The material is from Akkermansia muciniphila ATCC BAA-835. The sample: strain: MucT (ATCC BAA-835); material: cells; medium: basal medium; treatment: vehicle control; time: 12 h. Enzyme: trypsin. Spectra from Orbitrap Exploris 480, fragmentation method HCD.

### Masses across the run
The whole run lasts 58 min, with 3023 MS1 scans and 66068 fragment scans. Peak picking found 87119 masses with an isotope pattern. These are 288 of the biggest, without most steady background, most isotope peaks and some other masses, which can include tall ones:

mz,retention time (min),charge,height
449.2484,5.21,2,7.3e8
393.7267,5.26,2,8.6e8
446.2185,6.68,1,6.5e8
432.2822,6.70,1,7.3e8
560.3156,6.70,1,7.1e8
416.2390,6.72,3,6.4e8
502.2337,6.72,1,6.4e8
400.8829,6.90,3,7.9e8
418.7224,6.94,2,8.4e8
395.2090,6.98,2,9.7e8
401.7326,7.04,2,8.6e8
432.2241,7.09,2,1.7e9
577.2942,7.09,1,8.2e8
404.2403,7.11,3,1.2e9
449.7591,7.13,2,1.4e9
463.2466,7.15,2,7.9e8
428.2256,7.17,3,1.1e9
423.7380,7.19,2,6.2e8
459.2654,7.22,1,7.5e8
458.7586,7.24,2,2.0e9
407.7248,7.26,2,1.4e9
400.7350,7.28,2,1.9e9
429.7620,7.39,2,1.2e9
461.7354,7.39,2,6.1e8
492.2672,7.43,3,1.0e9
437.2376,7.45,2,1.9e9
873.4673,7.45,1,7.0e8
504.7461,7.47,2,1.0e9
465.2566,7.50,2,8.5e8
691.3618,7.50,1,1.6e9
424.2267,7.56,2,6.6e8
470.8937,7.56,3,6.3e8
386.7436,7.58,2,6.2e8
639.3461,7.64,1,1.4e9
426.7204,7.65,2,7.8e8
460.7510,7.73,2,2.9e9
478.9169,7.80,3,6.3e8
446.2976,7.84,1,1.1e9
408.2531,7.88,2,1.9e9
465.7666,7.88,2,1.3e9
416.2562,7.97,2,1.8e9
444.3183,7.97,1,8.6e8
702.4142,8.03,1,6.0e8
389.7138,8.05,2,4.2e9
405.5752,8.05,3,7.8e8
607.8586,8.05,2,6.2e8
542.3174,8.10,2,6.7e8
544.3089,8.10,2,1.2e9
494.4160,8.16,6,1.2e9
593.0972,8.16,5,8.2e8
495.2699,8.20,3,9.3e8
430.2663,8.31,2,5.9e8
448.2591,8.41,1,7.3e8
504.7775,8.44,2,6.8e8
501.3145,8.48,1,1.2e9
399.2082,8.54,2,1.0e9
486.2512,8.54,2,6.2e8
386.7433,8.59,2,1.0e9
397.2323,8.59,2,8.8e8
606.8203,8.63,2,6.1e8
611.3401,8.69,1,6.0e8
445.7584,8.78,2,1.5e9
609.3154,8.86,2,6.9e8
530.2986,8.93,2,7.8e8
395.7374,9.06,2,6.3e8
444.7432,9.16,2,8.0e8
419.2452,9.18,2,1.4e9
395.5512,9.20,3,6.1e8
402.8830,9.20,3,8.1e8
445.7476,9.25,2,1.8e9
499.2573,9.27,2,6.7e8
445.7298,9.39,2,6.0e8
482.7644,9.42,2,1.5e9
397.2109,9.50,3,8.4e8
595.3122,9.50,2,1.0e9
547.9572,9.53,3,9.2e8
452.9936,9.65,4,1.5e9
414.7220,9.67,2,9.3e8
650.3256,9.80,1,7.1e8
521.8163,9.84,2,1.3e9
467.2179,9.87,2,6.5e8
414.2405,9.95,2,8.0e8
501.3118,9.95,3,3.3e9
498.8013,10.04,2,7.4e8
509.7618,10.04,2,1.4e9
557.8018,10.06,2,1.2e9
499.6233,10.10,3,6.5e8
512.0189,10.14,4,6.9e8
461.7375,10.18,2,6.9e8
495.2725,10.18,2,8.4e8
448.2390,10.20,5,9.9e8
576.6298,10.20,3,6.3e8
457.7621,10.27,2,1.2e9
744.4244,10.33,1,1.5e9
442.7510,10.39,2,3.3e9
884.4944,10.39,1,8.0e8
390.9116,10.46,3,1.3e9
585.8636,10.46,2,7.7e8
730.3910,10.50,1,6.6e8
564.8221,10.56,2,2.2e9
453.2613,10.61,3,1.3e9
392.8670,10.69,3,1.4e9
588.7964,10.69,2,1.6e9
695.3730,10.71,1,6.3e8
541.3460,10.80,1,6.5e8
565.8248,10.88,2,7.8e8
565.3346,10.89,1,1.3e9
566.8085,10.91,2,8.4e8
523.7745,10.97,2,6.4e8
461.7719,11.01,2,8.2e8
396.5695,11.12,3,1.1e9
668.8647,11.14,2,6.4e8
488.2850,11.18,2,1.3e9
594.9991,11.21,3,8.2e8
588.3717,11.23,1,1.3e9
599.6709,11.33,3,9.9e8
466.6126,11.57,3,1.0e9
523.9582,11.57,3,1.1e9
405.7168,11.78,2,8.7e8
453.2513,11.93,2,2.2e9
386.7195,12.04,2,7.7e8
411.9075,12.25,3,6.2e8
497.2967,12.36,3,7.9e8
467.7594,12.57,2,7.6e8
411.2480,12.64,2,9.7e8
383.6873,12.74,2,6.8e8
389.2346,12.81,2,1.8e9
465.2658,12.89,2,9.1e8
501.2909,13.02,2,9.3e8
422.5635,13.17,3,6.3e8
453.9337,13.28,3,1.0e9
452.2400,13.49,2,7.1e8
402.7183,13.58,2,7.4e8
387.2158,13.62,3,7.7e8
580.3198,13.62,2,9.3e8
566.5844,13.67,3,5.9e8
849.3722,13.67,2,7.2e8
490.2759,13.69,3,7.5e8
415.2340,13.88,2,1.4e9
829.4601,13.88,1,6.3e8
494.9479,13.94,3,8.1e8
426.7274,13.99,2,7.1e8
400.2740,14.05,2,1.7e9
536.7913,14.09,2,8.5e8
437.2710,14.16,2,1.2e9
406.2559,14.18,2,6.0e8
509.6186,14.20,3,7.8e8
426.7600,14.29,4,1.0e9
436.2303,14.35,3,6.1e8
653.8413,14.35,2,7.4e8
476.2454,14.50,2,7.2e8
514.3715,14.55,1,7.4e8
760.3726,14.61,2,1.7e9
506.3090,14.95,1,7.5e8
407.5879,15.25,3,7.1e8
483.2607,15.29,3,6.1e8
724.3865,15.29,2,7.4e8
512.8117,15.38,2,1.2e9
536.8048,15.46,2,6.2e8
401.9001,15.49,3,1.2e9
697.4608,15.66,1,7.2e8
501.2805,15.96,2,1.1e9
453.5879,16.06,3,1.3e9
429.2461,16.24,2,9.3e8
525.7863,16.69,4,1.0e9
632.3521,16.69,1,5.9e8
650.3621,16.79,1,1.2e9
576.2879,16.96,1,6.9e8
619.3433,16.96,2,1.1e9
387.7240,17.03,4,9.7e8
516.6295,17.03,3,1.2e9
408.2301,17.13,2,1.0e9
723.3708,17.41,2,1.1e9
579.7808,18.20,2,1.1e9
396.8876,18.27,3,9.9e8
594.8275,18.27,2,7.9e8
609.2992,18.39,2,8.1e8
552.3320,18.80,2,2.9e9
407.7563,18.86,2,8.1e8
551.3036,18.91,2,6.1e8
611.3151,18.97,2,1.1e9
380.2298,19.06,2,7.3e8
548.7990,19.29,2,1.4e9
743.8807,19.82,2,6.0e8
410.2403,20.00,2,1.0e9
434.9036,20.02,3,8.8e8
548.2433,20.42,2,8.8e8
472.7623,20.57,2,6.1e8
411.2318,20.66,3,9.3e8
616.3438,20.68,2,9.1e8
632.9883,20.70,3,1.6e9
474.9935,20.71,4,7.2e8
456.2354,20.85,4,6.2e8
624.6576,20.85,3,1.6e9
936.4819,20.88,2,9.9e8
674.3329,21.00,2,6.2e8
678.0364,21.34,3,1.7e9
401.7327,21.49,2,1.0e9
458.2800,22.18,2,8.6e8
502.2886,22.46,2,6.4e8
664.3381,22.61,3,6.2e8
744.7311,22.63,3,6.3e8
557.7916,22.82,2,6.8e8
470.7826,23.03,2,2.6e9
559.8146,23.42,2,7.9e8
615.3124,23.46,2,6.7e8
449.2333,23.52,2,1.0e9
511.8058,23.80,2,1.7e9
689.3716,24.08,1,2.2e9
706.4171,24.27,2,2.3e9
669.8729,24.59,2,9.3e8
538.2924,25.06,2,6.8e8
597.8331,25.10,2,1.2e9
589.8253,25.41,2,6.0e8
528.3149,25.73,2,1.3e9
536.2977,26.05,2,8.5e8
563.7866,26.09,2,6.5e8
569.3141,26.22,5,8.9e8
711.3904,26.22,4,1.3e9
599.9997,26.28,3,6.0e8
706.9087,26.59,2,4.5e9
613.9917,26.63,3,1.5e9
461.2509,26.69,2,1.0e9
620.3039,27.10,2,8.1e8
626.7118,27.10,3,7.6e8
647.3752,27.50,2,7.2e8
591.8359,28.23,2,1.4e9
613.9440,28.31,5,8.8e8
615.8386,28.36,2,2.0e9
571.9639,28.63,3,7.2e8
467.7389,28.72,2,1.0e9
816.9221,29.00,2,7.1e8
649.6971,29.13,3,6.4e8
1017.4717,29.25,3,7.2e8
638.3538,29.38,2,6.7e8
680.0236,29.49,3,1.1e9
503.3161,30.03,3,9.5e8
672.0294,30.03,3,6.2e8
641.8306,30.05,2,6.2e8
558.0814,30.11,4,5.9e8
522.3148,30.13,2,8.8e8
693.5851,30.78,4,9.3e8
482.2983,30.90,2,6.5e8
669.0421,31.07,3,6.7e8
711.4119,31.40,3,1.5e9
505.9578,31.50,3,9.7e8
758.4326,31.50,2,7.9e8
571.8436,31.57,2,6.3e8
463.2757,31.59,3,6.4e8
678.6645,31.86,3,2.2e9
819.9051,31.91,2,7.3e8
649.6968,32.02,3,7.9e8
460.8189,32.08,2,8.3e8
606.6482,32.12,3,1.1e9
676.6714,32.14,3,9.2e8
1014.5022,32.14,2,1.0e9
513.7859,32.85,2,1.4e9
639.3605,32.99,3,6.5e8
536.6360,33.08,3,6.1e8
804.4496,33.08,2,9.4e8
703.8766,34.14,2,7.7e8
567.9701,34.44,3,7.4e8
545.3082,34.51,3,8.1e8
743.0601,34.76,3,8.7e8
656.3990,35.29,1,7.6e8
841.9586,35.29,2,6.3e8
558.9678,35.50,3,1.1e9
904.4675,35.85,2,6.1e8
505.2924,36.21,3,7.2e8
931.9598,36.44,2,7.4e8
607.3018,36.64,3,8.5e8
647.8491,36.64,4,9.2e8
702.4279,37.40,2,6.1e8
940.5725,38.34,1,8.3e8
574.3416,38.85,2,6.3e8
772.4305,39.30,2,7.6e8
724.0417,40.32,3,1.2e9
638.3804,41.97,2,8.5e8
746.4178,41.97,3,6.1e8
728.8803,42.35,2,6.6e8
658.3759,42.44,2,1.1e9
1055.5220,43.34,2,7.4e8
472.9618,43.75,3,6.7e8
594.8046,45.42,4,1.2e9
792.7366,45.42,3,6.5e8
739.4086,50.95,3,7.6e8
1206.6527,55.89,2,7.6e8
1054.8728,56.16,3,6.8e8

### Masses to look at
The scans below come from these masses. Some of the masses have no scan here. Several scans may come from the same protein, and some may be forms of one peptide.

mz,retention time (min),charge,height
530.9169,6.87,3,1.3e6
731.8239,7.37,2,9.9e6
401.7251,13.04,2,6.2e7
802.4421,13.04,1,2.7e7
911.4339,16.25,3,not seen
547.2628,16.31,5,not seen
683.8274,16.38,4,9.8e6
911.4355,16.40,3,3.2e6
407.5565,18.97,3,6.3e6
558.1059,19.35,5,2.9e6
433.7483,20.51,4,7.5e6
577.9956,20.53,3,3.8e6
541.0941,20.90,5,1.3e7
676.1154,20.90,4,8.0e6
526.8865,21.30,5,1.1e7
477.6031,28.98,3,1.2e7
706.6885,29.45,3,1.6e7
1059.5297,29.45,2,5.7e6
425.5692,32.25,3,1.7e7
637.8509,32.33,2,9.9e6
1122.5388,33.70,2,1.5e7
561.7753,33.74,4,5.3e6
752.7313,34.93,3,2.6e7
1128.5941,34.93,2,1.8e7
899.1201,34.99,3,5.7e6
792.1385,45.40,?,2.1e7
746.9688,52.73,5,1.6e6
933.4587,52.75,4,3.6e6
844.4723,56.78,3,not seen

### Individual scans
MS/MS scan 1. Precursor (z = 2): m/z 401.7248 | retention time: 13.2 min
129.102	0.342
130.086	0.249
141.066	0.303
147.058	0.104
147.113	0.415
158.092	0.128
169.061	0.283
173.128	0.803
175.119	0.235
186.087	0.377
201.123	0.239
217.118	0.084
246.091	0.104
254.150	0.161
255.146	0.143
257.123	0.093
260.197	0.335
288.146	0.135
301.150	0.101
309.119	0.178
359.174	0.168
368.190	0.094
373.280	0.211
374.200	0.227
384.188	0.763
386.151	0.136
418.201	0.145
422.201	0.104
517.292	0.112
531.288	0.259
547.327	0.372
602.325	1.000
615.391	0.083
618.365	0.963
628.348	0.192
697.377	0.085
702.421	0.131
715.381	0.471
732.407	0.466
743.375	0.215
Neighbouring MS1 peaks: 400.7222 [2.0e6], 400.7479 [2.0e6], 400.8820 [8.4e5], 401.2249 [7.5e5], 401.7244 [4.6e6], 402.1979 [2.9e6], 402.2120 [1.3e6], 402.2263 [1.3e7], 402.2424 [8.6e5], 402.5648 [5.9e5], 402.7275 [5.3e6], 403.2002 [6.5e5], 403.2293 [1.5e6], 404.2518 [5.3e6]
First choice: SLAINER (confidence 0.95)
Peak annotations: 158.092: y1-NH3+, 173.128: a2+, 175.119: y1+, 201.123: b2+, 254.150: b3-H2O+, 418.201: y3+, 531.288: y4+, 602.325: y5+

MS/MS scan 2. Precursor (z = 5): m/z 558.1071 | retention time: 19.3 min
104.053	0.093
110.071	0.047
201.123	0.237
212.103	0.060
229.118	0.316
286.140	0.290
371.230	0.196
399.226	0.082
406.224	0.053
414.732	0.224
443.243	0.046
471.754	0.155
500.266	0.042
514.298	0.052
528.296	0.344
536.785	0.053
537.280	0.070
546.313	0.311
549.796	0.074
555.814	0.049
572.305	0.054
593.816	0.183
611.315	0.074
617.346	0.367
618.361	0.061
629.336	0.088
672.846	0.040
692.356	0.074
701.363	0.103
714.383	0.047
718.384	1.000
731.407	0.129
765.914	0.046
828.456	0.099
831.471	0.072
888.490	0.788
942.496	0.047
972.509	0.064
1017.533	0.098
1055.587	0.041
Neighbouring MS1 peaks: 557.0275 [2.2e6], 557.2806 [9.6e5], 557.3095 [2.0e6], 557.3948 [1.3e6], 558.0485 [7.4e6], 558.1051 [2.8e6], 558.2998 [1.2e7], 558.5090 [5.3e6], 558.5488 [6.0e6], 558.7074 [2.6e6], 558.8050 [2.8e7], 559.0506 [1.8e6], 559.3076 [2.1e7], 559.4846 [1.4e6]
First choice: RITAVHEAGHAICLLKTPHSEPLHR (confidence 0.60)
Peak annotations: 110.071: H immonium, 536.785: b10++, 537.280: y9++, 572.305: b11++, 765.914: y13++, 972.509: y8+
Apparently also in the isolation window: VEGITASNLGR/2 at m/z 558.81, with 229.118: b2+, 286.140: b3+, 399.226: b4+, 718.384: y7+, 831.471: y8+, 888.490: y9+, 942.496: b10+, 1017.533: y10+

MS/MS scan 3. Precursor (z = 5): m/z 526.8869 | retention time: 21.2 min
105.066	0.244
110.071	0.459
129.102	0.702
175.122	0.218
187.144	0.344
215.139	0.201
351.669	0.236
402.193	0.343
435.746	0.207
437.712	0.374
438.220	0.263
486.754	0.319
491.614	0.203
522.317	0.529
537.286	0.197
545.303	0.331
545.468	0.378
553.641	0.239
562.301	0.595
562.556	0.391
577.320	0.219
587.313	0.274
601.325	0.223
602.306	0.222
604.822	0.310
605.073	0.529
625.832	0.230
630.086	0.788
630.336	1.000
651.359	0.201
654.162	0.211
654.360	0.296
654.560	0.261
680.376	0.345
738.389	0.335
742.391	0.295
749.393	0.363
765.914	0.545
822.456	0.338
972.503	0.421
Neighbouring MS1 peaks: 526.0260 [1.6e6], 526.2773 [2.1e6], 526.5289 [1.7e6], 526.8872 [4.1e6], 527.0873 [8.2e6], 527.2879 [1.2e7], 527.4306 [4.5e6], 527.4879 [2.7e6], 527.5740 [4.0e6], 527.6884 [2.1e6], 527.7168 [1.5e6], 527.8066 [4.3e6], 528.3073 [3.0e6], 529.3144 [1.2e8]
First choice: ITAVHEAGHAICLLKTPHSEPLHR (confidence 0.99)
Peak annotations: 110.071: H immonium, 175.122: y1+, 187.144: a2+, 215.139: b2+, 486.754: y8++, 522.317: y4+, 537.286: y9++, 553.641: b16+++, 601.325: y10++, 602.306: b12++, 738.389: y6+, 749.393: y20+++, 765.914: y13++, 822.456: y14++, 972.503: y8+

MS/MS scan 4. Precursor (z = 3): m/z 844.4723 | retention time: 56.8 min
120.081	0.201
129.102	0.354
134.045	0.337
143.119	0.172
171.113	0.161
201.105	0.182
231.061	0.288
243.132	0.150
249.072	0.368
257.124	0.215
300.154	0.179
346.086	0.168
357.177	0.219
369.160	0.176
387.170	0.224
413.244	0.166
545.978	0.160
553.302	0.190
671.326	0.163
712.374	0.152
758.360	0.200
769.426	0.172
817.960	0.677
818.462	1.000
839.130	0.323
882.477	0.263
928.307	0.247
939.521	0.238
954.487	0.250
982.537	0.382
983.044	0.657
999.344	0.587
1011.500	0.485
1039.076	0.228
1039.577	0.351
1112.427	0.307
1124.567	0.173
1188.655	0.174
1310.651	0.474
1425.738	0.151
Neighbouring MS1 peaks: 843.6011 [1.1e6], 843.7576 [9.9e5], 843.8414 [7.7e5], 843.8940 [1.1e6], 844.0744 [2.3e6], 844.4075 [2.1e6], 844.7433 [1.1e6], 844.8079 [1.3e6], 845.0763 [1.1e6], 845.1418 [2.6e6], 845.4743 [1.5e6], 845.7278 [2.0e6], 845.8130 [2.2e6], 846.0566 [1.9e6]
First choice: no peptide assigned

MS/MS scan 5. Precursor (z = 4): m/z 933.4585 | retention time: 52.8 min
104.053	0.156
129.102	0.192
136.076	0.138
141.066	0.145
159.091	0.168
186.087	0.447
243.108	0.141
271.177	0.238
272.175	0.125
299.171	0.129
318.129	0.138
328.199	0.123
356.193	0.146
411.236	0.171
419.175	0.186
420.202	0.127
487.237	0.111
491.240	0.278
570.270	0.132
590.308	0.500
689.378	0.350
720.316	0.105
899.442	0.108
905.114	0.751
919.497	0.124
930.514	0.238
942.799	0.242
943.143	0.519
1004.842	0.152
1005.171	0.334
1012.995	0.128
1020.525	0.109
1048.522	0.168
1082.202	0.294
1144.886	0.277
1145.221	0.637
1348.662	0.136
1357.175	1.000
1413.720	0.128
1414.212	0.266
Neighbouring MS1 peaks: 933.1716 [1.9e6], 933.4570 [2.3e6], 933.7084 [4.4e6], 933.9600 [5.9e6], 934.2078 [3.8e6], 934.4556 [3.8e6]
First choice: GGALGMTMWLPSDDKMHQLRSEMLDQLVVAMGGR (confidence 0.90)
Peak annotations: 104.053: M immonium, 159.091: W immonium, 186.087: b3+, 271.177: a4+, 299.171: b4+, 318.129: int MW, 328.199: a5+, 356.193: b5+, 419.175: int TMW, 420.202: y4+, 487.237: b6+, 491.240: y5+, 570.270: b7-H2O+, 590.308: y6+, 689.378: y7+, 905.114: y24+++, 930.514: y9+, 942.799: y25+++, 1004.842: y26+++, 1005.171: y26+++ isotope, 1020.525: y18++, 1048.522: y27+++, 1082.202: y28+++, 1144.886: y30+++, 1145.221: y30+++ isotope, 1348.662: y24-NH3++, 1357.175: y24++, 1413.720: y25++, 1414.212: y25++ isotope

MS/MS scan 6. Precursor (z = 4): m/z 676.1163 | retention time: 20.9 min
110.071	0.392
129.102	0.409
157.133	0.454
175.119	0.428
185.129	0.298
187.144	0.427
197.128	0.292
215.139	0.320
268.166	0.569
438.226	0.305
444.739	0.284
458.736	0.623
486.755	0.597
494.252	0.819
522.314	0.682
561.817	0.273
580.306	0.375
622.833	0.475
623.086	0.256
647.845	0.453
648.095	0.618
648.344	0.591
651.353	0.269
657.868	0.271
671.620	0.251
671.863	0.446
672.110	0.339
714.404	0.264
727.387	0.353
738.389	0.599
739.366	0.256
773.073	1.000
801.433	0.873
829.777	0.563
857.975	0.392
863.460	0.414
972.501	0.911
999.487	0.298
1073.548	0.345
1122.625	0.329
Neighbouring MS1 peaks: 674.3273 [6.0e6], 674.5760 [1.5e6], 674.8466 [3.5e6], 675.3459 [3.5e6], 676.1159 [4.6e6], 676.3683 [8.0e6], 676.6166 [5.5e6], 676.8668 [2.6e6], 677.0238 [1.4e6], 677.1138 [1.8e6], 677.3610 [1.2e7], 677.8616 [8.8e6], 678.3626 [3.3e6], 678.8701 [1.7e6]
Relative to scan 3, this peptide measures about 71.04 Da heavier. Recurring here: scan 3's b2+, y1+, y6+, y8+ and y8++. Moved by the same mass, divided by the ion's charge: scan 3's y13++ to 801.433, y14++ to 857.975, y20+++ to 773.073.
First choice: ITAVHEAGHAIC(pam)LLKTPHSEPLHR (confidence 0.90)
Peak annotations: 110.071: H immonium, 157.133: int AI-CO, 175.119: y1+, 185.129: int AI, 187.144: a2+, 197.128: b2-H2O+, 215.139: b2+, 268.166: b3-H2O+, 438.226: y7++, 458.736: b9++, 486.755: y8++, 494.252: b10++, 647.845: y23++++, 648.095: y23++++ isotope, 648.344: y23++++ 2nd isotope, 651.353: b6+, 657.868: y11++, 671.620: precursor-H2O++++, 671.863: precursor-NH3++++, 672.110: precursor-NH3++++ isotope, 714.404: y12++, 727.387: b20+++, 738.389: y6+, 773.073: y20+++, 801.433: y13++, 829.777: y22+++, 857.975: y14++, 863.460: y23+++, 972.501: y8+, 1073.548: y9+

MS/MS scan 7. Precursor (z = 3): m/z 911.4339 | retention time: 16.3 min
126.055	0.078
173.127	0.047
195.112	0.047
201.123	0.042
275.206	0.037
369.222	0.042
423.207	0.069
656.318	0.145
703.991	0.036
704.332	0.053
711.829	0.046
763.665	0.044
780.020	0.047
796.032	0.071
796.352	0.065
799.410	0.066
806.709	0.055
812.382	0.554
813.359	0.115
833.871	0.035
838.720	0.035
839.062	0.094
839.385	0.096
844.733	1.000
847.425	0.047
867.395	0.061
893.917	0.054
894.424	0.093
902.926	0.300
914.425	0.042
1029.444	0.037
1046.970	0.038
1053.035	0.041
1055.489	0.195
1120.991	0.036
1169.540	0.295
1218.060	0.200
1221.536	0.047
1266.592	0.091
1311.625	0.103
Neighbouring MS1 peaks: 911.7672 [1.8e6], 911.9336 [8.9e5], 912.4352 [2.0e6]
First choice: VTPPPMPSEVEEQPGKDDSGHNEKK (confidence 0.90)
Peak annotations: 173.127: a2+, 201.123: b2+, 275.206: y2+, 423.207: int PPPM, 656.318: y12++, 711.829: y13-NH3++, 799.410: y7+, 914.425: y8+, 1029.444: y9+, 1046.970: y19-NH3++, 1055.489: y19++, 1120.991: y20++, 1169.540: y21++, 1218.060: y22++, 1266.592: y23++, 1311.625: y12+

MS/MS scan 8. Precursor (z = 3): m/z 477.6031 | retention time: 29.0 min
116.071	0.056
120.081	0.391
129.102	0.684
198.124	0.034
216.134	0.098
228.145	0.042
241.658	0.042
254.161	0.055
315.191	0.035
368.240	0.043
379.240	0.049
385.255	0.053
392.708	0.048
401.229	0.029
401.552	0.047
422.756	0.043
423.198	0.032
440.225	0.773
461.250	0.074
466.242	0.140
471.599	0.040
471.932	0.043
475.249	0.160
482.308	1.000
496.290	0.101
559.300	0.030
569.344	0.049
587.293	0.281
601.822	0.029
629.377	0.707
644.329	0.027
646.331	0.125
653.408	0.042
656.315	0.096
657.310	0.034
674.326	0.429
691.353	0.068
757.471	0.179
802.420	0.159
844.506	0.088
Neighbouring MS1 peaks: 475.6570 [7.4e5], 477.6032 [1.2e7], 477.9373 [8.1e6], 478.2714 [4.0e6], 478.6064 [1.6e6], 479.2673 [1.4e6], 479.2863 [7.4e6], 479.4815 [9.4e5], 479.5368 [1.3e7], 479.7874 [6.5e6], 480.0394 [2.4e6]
First choice: RAPDFSKFPRLP (confidence 0.99)
Peak annotations: 116.071: y1+, 120.081: F immonium, 198.124: int SK-H2O, 216.134: int SK, 228.145: b2+, 241.658: y4++, 254.161: int PR, 315.191: y5++, 379.240: y6++, 385.255: y3+, 392.708: b7-H2O++, 401.229: int FPR, 422.756: y7++, 423.198: b4-NH3+, 440.225: b4+, 466.242: b8-H2O++, 471.599: precursor-H2O+++, 471.932: precursor-H2O+++ isotope, 475.249: b8++, 482.308: y4+, 496.290: y8++, 559.300: a5+, 587.293: b5+, 601.822: b10++, 629.377: y5+, 646.331: a6+, 656.315: b6-H2O+, 674.326: b6+, 757.471: y6+, 802.420: b7+, 844.506: y7+

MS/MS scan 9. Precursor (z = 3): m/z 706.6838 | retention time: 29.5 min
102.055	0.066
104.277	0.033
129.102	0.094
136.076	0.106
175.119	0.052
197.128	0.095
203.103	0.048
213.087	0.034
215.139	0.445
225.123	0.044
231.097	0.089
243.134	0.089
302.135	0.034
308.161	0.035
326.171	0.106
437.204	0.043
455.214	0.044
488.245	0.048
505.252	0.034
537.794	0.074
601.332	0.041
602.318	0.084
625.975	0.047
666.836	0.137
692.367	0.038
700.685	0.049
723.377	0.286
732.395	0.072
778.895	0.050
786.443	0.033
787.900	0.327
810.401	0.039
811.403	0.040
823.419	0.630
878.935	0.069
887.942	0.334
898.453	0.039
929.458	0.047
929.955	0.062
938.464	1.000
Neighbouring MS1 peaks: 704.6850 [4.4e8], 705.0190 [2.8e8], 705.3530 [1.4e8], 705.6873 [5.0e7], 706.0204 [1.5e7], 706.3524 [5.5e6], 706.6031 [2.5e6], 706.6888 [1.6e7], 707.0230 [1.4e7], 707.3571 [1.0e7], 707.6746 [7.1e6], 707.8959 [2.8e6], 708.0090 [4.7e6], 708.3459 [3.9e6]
First choice: EITEAELEEARDKVSWGR (confidence 0.90)
Peak annotations: 102.055: a1+, 175.119: y1+, 203.103: int TE-CO, 213.087: int TE-H2O, 215.139: a2+, 225.123: b2-H2O+, 231.097: int TE, 243.134: b2+, 302.135: int TEA, 326.171: b3-H2O+, 455.214: b4-H2O+, 505.252: y4+, 537.794: y9++, 602.318: y10++, 625.975: y16+++, 666.836: y11++, 700.685: precursor-H2O+++, 723.377: y12++, 778.895: y13-H2O++, 787.900: y13++, 823.419: y14++, 878.935: y15-H2O++, 887.942: y15++, 929.458: y16-H2O++, 929.955: y16-NH3++, 938.464: y16++

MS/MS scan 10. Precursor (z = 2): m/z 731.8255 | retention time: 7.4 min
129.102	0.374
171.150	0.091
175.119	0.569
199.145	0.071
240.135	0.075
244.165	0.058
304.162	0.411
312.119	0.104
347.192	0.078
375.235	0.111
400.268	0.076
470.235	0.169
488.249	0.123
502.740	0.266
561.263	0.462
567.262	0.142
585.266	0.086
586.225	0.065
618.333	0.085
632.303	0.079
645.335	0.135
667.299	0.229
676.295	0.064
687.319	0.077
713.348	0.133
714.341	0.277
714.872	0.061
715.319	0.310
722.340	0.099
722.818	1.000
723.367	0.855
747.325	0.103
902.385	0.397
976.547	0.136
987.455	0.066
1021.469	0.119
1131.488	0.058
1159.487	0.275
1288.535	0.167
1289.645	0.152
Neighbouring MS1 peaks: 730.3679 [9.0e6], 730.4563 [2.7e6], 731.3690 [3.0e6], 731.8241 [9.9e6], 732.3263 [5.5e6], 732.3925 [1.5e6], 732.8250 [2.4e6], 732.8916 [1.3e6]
First choice: EAEETRADGAEER (confidence 0.99)
Peak annotations: 175.119: y1+, 304.162: y2+, 312.119: b3-H2O+, 502.740: y9++, 561.263: y5+, 567.262: y10++, 667.299: y12++, 676.295: y6+, 722.818: precursor-H2O++, 747.325: y7+, 902.385: b8+, 987.455: y9-NH3+, 1131.488: a11+, 1159.487: b11+, 1288.535: b12+

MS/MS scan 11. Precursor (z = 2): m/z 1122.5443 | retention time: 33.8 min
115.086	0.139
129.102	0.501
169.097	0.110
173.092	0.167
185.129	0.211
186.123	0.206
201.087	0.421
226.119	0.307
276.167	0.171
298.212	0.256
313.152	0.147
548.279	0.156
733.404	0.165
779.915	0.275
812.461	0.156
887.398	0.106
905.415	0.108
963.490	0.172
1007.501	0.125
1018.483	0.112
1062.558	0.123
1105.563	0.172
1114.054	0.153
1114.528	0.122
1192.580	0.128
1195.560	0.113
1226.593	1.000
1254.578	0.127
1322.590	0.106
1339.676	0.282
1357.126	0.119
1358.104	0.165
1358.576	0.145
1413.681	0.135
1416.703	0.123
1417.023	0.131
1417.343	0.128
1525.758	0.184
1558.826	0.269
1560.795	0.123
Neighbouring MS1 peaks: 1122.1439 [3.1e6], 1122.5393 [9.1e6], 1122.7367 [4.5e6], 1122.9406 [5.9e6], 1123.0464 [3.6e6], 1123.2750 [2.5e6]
First choice: GGALGMTMWLPSDDKMHQLR (confidence 0.60)
Peak annotations: 812.461: y6+, 887.398: b9-H2O+, 1018.483: b10+, 1226.593: y10+, 1339.676: y11+, 1525.758: y12+
Apparently also in the isolation window: IALIEYKDGEKSYILAPTGLQVGMKVESGQK/3 at m/z 1122.61, with 185.129: b2+, 298.212: b3+, 963.490: y9+, 1062.558: y10+, 1558.826: y15+

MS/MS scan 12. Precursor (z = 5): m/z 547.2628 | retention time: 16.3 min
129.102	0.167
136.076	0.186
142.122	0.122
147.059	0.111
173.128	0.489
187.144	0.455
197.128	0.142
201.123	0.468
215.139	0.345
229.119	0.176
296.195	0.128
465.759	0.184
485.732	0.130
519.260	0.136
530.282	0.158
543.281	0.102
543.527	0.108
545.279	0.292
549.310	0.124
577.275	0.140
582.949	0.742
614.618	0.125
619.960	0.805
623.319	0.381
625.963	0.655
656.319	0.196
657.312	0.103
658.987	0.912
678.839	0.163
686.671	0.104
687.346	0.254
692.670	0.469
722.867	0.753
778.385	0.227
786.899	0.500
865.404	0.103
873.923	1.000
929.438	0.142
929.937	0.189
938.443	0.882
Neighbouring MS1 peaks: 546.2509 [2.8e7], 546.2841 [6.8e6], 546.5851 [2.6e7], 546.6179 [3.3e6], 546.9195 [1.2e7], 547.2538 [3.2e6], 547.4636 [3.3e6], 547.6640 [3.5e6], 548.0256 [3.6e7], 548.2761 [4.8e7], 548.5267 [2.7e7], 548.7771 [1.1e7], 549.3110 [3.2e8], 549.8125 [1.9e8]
First choice: VTPPPMPSEVEEQPGKDDSGHNEKK (confidence 0.60)
Peak annotations: 129.102: y1-H2O+, 173.128: a2+, 201.123: b2+, 623.319: b6+, 656.319: y12++

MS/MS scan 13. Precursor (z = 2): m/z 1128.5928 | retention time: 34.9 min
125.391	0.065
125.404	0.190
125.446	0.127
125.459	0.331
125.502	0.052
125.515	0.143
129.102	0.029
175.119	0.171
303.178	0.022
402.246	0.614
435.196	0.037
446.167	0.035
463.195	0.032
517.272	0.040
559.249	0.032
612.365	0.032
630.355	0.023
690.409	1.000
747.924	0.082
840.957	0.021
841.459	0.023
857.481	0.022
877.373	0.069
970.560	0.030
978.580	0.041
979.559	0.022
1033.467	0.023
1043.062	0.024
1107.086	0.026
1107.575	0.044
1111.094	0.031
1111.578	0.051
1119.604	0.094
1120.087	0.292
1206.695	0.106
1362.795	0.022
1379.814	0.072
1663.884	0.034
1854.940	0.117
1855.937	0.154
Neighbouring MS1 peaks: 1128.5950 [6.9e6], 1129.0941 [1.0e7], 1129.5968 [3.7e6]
First choice: GNAGYIGEDGVPRLNILDVQR (confidence 0.99)
Peak annotations: 175.119: y1+, 303.178: y2+, 402.246: y3+, 435.196: a5+, 446.167: b5-NH3+, 463.195: b5+, 517.272: y4+, 559.249: b6-NH3+, 612.365: y10++, 630.355: y5+, 690.409: y12++, 747.924: y13++, 840.957: y15++, 841.459: y15++ isotope, 857.481: y7+, 877.373: b9+, 970.560: y8+, 1033.467: b11+, 1043.062: y19++, 1120.087: precursor-NH3++, 1206.695: y10-NH3+, 1362.795: y12-NH3+, 1379.814: y12+, 1663.884: y15-NH3+, 1854.940: b18+, 1855.937: b18+ isotope

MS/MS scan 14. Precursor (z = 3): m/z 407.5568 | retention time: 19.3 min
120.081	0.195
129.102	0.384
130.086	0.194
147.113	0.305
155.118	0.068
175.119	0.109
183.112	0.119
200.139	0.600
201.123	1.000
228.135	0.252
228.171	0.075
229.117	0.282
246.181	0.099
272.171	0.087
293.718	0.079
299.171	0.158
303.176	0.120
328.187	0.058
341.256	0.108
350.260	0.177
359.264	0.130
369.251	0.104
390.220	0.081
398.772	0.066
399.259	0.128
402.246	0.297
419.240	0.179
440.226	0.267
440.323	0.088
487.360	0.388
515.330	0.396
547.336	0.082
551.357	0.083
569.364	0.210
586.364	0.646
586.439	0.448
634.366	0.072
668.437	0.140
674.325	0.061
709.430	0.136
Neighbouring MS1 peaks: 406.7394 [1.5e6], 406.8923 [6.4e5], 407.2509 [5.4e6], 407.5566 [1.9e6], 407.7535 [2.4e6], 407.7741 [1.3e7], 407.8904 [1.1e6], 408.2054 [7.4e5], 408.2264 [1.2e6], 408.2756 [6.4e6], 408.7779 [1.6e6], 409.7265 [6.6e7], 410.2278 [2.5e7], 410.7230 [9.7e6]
Relative to scan 8, the neutral mass is about 210.14 Da lighter. Recurring here: that scan's b4+ and b6+. Shifted by that mass: scan 8's y3+ to 175.119 (y1+ here), y4+ to 272.171 (y2+ here), y5+ to 419.240 (y3+ here), y6+ to 547.336 (y4+ here), y7+ to 634.366 (y5+ here).
First choice: RAPDFSKFPR (confidence 0.90)
Peak annotations: 120.081: F immonium, 175.119: y1+, 272.171: y2+, 419.240: y3+, 440.226: b4+, 547.336: y4+, 634.366: y5+, 674.325: b6+
Apparently also in the isolation window: DLVKLVK/2 at m/z 407.77, with 147.113: y1+, 229.117: b2+, 246.181: y2+, 328.187: b3+, 359.264: y3+, 487.360: y4+, 569.364: b5+, 668.437: b6+

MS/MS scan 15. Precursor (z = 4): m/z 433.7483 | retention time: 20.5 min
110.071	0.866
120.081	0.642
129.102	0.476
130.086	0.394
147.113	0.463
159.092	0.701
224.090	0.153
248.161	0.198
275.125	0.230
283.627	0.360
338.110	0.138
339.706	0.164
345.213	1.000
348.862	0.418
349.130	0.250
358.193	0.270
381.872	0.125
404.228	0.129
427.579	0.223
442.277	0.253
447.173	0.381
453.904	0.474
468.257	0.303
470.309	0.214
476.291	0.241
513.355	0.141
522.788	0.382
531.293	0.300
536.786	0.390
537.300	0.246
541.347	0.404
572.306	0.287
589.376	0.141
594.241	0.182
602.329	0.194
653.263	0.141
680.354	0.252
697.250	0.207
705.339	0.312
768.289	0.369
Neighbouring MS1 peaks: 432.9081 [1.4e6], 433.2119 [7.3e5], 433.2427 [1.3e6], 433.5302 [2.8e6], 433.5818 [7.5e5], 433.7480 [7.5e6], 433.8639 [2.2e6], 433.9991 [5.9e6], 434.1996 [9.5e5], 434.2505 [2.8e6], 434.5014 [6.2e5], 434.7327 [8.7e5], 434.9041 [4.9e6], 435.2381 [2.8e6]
First choice: RITAVHEAGHAICLLK (confidence 0.99)
Peak annotations: 110.071: H immonium, 129.102: y1-H2O+, 130.086: y1-NH3+, 147.113: y1+, 339.706: b6++, 358.193: b10+++, 381.872: b11+++, 404.228: b7++, 442.277: b4+, 453.904: b13+++, 468.257: b9++, 476.291: y4+, 536.786: b10++, 541.347: b5+, 572.306: b11++, 589.376: y5+, 680.354: b13++
Apparently also in the isolation window: HHDGFCAWPTK/3 at m/z 433.53, with 248.161: y2+, 275.125: b2+, 345.213: y3+, 447.173: b4+, 531.293: y4+, 594.241: b5+, 602.329: y5+, 697.250: b6+, 705.339: y6+, 768.289: b7+

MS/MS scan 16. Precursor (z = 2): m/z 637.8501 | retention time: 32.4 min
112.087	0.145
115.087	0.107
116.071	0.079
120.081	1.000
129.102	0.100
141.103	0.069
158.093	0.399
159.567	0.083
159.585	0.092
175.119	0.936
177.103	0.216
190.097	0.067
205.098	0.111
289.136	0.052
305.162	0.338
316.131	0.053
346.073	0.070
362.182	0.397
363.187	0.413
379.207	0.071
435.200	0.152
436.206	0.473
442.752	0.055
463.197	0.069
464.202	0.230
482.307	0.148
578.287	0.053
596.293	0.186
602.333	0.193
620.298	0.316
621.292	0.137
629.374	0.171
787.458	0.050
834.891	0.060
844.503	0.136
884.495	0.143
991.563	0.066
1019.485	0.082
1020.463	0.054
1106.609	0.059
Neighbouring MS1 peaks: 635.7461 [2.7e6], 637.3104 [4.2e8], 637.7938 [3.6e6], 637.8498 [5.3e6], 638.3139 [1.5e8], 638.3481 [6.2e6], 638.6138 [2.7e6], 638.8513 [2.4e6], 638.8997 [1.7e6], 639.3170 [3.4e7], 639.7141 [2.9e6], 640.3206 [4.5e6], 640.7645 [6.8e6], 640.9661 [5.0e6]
Compared with scan 8, this peptide measures about 156.10 Da lighter. Shared peaks include scan 8's y1+, y4+, y5+ and y7+.
First choice: APDFSKFPRLP (confidence 0.99)
Peak annotations: 112.087: R-NH3 immonium, 116.071: y1+, 120.081: F immonium, 141.103: a2+, 482.307: y4+, 602.333: y10++, 629.374: y5+, 844.503: y7+, 991.563: y8+, 1106.609: y9+

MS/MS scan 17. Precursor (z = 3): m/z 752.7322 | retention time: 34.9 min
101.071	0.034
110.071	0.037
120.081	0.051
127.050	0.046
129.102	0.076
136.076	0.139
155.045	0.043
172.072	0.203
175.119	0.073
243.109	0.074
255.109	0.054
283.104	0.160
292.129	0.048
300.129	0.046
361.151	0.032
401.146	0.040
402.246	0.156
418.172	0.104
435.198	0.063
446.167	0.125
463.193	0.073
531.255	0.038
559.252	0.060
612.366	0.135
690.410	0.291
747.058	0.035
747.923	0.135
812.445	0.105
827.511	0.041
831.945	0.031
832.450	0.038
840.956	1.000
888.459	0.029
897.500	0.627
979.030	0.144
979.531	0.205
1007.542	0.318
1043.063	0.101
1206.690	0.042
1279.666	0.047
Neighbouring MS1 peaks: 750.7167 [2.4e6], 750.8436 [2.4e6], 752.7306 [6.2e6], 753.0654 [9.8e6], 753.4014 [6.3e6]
Same neutral mass as scan 13, at another charge and at about the same time. Recurring here: scan 13's b5+, y1+, y3+, y10++, y12++, y13++, y15++ and y19++.
First choice: GNAGYIGEDGVPRLNILDVQR (confidence 0.99)
Peak annotations: 101.071: Q immonium, 136.076: Y immonium, 155.045: b2-NH3+, 172.072: b2+, 175.119: y1+, 243.109: b3+, 283.104: b4-NH3+, 292.129: int AGY, 300.129: b4+, 402.246: y3+, 435.198: a5+, 446.167: b5-NH3+, 463.193: b5+, 559.252: b6-NH3+, 612.366: y10++, 690.410: y12++, 747.058: precursor-NH3+++, 747.923: y13++, 812.445: y14++, 831.945: y15-H2O++, 832.450: y15-NH3++, 840.956: y15++, 897.500: y16++, 979.030: y17++, 979.531: y17++ isotope, 1007.542: y18++, 1043.063: y19++, 1206.690: y10-NH3+

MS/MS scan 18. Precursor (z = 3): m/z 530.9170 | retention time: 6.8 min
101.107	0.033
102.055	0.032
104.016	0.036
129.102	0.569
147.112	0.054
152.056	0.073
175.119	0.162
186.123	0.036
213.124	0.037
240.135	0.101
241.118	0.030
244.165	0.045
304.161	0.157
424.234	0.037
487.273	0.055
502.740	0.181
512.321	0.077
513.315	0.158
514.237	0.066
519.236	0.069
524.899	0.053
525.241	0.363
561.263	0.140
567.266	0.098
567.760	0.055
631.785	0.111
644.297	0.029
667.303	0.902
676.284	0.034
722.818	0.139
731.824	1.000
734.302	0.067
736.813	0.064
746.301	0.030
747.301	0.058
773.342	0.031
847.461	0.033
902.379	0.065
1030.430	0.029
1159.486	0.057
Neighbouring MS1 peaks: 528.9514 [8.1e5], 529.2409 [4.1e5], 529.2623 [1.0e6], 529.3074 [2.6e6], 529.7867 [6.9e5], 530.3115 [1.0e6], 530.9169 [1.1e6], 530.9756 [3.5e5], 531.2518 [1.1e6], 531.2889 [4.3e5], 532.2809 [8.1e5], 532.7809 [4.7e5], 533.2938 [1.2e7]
Against scan 10, the neutral mass is about 128.09 Da heavier. The peaks in common include that scan's y1+, y2+, y5+, y6+, y9++, y10++ and y12++.
First choice: KEAEETRADGAEER (confidence 0.99)
Peak annotations: 101.107: a1+, 102.055: E immonium, 175.119: y1+, 240.135: b2-H2O+, 241.118: b2-NH3+, 304.161: y2+, 502.740: y9++, 525.241: precursor-NH3+++, 561.263: y5+, 567.266: y10++, 631.785: y11++, 644.297: b12++, 667.303: y12++, 676.284: y6+, 722.818: y13-H2O++, 731.824: y13++

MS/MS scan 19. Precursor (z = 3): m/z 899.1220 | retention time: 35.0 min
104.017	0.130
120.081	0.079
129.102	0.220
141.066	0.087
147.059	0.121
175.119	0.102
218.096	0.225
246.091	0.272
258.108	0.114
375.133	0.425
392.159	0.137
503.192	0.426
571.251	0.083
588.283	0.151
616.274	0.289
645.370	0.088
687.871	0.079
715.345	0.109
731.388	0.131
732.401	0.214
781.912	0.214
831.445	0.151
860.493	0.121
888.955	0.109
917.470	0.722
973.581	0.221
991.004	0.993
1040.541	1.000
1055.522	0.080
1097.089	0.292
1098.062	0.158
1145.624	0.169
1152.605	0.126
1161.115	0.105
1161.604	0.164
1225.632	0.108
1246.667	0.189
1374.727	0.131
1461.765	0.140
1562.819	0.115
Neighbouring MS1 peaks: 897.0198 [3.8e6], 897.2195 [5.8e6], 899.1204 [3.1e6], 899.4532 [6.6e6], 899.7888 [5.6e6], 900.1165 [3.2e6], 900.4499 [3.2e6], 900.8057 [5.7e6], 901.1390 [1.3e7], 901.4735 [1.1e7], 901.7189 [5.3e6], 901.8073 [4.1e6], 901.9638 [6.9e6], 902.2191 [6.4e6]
First choice: C(pam)AEQIVFGDVTSGATGDIKSATNLAR (confidence 0.75)
Peak annotations: 120.081: F immonium, 147.059: a1+, 175.119: y1+, 218.096: a2+, 246.091: b2+, 258.108: int EQ, 375.133: b3+, 503.192: b4+, 588.283: a5+, 616.274: b5+, 645.370: y6+, 687.871: y14++, 715.345: b6+, 731.388: y15++, 732.401: y7+, 781.912: y16++, 831.445: y17++, 860.493: y8+, 888.955: y18++, 917.470: y19++, 973.581: y9+, 991.004: y20++, 1040.541: y21++, 1097.089: y22++, 1145.624: y11+, 1152.605: y23-NH3++, 1161.115: y23++, 1225.632: y24++, 1246.667: y12+, 1374.727: y14+, 1461.765: y15+, 1562.819: y16+

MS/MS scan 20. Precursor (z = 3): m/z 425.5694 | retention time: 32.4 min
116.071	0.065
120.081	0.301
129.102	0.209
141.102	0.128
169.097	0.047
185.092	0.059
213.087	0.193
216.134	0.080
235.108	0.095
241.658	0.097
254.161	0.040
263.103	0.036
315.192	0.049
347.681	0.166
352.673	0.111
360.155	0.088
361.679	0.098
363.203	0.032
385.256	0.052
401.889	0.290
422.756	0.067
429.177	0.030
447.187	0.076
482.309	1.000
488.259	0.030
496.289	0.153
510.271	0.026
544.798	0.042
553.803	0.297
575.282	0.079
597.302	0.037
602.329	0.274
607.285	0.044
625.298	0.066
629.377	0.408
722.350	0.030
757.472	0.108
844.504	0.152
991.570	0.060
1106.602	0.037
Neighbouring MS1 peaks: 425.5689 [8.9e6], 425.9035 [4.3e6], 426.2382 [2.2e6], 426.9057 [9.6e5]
The same neutral mass as scan 16, at another charge and at about the same time. The peaks in common include that scan's y1+, y4+, y5+, y7+, y8+, y9+ and y10++.
First choice: APDFSKFPRLP (confidence 0.99)
Peak annotations: 116.071: y1+, 120.081: F immonium, 141.102: a2+, 169.097: b2+, 185.092: int PD-CO, 213.087: int PD, 216.134: int SK, 235.108: int FS, 241.658: y4++, 254.161: int PR, 263.103: int DF, 315.192: y5++, 360.155: int PDF, 363.203: int FSK, 385.256: y3+, 401.889: y10+++, 422.756: y7++, 447.187: int PDFS, 482.309: y4+, 496.289: y8++, 510.271: int FSKF, 544.798: y9-H2O++, 553.803: y9++, 575.282: int PDFSK, 602.329: y10++, 629.377: y5+, 722.350: int PDFSKF, 757.472: y6+, 844.504: y7+, 991.570: y8+, 1106.602: y9+

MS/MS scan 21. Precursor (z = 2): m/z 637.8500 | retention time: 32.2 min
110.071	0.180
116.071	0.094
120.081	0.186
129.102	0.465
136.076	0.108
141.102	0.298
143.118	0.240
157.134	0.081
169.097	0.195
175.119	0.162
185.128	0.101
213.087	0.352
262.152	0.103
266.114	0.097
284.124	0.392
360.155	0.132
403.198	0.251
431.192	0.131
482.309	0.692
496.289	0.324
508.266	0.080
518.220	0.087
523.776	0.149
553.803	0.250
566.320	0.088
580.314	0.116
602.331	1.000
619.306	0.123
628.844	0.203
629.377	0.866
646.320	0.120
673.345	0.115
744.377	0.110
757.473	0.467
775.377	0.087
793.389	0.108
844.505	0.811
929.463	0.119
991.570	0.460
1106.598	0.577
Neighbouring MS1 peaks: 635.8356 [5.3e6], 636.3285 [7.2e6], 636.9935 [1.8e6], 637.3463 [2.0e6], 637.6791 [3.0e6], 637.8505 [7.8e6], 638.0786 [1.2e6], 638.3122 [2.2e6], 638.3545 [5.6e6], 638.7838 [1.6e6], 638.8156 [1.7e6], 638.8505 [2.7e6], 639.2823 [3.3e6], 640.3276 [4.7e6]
The same precursor as scan 16 and at about the same time. Shared peaks include that scan's y1+, y4+, y5+, y7+, y8+, y9+ and y10++.
First choice: APDFSKFPRLP (confidence 0.99)
Peak annotations: 116.071: y1+, 120.081: F immonium, 141.102: a2+, 169.097: b2+, 213.087: int PD, 266.114: b3-H2O+, 284.124: b3+, 360.155: int PDF, 403.198: a4+, 431.192: b4+, 482.309: y4+, 496.289: y8++, 518.220: b5+, 523.776: b9++, 553.803: y9++, 580.314: b10++, 602.331: y10++, 628.844: precursor-H2O++, 629.377: y5+, 646.320: b6+, 757.473: y6+, 775.377: b7-H2O+, 793.389: b7+, 844.505: y7+, 991.570: y8+, 1106.598: y9+

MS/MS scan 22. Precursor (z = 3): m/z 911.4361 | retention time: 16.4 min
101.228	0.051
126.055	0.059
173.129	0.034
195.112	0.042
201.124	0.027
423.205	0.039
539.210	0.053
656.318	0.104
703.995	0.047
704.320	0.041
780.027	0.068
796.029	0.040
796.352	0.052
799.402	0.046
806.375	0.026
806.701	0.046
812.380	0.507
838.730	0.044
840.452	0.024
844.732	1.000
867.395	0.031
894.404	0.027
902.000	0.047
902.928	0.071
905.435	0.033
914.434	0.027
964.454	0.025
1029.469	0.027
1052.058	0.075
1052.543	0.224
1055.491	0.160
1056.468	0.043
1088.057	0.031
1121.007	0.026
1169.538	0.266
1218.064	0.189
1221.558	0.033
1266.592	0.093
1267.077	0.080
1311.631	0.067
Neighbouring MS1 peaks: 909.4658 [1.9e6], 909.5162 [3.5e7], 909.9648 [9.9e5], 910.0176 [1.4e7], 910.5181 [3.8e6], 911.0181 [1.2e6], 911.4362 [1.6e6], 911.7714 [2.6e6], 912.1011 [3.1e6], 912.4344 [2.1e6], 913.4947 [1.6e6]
The same precursor as scan 7 and at about the same time. The peaks in common include that scan's y8+, y12+, y12++, y19++, y20++, y21++, y22++ and y23++.
First choice: VTPPPMPSEVEEQPGKDDSGHNEKK (confidence 0.90)
Peak annotations: 173.129: a2+, 201.124: b2+, 423.205: int PPPM, 656.318: y12++, 799.402: y7+, 812.380: y22+++, 844.732: y23+++, 905.435: precursor-H2O+++, 914.434: y8+, 1029.469: y9+, 1055.491: y19++, 1121.007: y20++, 1169.538: y21++, 1218.064: y22++, 1266.592: y23++, 1311.631: y12+

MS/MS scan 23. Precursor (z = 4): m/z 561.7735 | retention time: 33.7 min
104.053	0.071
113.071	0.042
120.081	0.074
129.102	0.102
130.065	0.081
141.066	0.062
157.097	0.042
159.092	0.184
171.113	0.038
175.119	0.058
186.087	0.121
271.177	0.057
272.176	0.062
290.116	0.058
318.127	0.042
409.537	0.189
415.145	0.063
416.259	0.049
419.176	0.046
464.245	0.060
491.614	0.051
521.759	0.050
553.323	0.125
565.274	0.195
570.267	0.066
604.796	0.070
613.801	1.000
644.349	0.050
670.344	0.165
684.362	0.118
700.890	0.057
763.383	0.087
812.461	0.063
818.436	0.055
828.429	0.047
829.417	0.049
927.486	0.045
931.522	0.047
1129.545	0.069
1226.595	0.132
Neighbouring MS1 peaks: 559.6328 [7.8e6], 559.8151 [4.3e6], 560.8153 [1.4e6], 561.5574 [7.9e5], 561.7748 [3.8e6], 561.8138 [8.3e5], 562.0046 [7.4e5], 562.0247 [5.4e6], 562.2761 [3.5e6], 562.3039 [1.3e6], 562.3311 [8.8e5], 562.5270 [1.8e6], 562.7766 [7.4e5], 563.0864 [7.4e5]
Relative to scan 5, this peptide measures about 1486.74 Da lighter. The peaks in common include scan 5's b3+. Shifted by that mass, divided by the ion's charge: scan 5's y24++ to 613.801 (y10++ here), y24+++ to 409.537 (y10+++ here), y25++ to 670.344 (y11++ here).
First choice: GGALGMTMWLPSDDKMHQLR (confidence 0.99)
Peak annotations: 104.053: M immonium, 159.092: W immonium, 171.113: int LG, 175.119: y1+, 186.087: b3+, 271.177: y2-NH3+, 290.116: int GMT, 318.127: int MW, 409.537: y10+++, 415.145: int PSDD, 416.259: y3+, 419.176: int TMW, 464.245: y7++, 521.759: y8++, 553.323: y4+, 565.274: y9++, 570.267: b7-H2O+, 604.796: y10-H2O++, 613.801: y10++, 670.344: y11++, 684.362: y5+, 763.383: y12++, 812.461: y6+, 927.486: y7+, 1129.545: y9+, 1226.595: y10+

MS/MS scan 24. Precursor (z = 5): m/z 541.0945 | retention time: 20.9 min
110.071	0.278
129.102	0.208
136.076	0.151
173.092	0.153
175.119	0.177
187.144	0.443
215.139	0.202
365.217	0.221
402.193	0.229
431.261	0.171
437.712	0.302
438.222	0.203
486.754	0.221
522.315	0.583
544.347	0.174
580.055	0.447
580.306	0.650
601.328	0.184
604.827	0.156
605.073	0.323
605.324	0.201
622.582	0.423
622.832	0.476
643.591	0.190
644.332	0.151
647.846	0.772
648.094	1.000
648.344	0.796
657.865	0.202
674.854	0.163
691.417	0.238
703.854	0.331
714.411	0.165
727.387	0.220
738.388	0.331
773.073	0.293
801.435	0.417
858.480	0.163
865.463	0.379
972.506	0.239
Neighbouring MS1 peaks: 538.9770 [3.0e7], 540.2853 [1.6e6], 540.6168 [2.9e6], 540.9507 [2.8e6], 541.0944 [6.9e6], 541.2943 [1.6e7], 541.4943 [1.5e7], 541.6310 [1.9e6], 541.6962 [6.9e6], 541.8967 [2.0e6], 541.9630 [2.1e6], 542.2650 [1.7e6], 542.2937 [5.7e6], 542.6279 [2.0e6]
First choice: ITAVHEAGHAIC(pam)LLKTPHSEPLHR (confidence 0.40)
Peak annotations: 110.071: H immonium, 175.119: y1+, 187.144: a2+, 215.139: b2+, 486.754: y8++, 522.315: y4+, 601.328: y10++, 657.865: y11++, 714.411: y12++, 727.387: b20+++, 738.388: y6+, 773.073: y20+++, 801.435: y13++, 972.506: y8+

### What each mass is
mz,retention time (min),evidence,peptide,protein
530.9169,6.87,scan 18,KEAEETRADGAEER,ftsH
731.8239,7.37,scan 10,EAEETRADGAEER,ftsH
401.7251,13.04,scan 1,SLAINER,ftsH
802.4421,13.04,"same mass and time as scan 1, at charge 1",SLAINER,ftsH
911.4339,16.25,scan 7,VTPPPMPSEVEEQPGKDDSGHNEKK,ftsH
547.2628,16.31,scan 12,VTPPPMPSEVEEQPGKDDSGHNEKK (uncertain),"ftsH, if the peptide is right"
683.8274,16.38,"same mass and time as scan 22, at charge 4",VTPPPMPSEVEEQPGKDDSGHNEKK,ftsH
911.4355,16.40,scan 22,VTPPPMPSEVEEQPGKDDSGHNEKK,ftsH
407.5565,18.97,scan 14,RAPDFSKFPR,menB
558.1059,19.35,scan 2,RITAVHEAGHAICLLKTPHSEPLHR (uncertain),"ftsH, if the peptide is right"
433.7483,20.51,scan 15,RITAVHEAGHAICLLK,ftsH
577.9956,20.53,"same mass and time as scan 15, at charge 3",RITAVHEAGHAICLLK,ftsH
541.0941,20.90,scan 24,ITAVHEAGHAIC(pam)LLKTPHSEPLHR (only a guess),"ftsH, if the peptide is right"
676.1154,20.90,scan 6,ITAVHEAGHAIC(pam)LLKTPHSEPLHR,ftsH
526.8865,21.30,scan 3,ITAVHEAGHAICLLKTPHSEPLHR,ftsH
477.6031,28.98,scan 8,RAPDFSKFPRLP,menB
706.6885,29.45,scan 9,EITEAELEEARDKVSWGR,ftsH
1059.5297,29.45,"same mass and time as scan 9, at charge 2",EITEAELEEARDKVSWGR,ftsH
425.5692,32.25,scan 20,APDFSKFPRLP,menB
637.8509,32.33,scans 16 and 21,APDFSKFPRLP,menB
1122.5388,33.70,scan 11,GGALGMTMWLPSDDKMHQLR (uncertain),"ftsH, if the peptide is right"
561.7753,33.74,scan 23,GGALGMTMWLPSDDKMHQLR,ftsH
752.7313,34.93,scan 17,GNAGYIGEDGVPRLNILDVQR,menB
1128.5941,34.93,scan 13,GNAGYIGEDGVPRLNILDVQR,menB
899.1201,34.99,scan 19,C(pam)AEQIVFGDVTSGATGDIKSATNLAR (uncertain),"ftsH, if the peptide is right"
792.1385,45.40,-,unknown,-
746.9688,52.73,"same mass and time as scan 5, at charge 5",GGALGMTMWLPSDDKMHQLRSEMLDQLVVAMGGR,ftsH
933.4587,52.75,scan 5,GGALGMTMWLPSDDKMHQLRSEMLDQLVVAMGGR,ftsH
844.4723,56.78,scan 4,unknown,-

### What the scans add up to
- Scans 1, 3, 5, 6, 7, 9, 10, 15, 18, 22 and 23: 9 peptides of ATP-dependent zinc metalloprotease FtsH (ftsH, B2UMY1). These scans cover residues 520-537, 541-547, 550-574, 581-614 and 745-782 of its 812 residues. Scans 2, 11, 12, 19 and 24 may belong here too.
- Scans 8, 13, 14, 16, 17, 20 and 21: 4 peptides of 1,4-dihydroxy-2-naphthoyl-CoA synthase (menB, B2UMY4). These scans cover residues 82-102 and 263-274 of its 274 residues.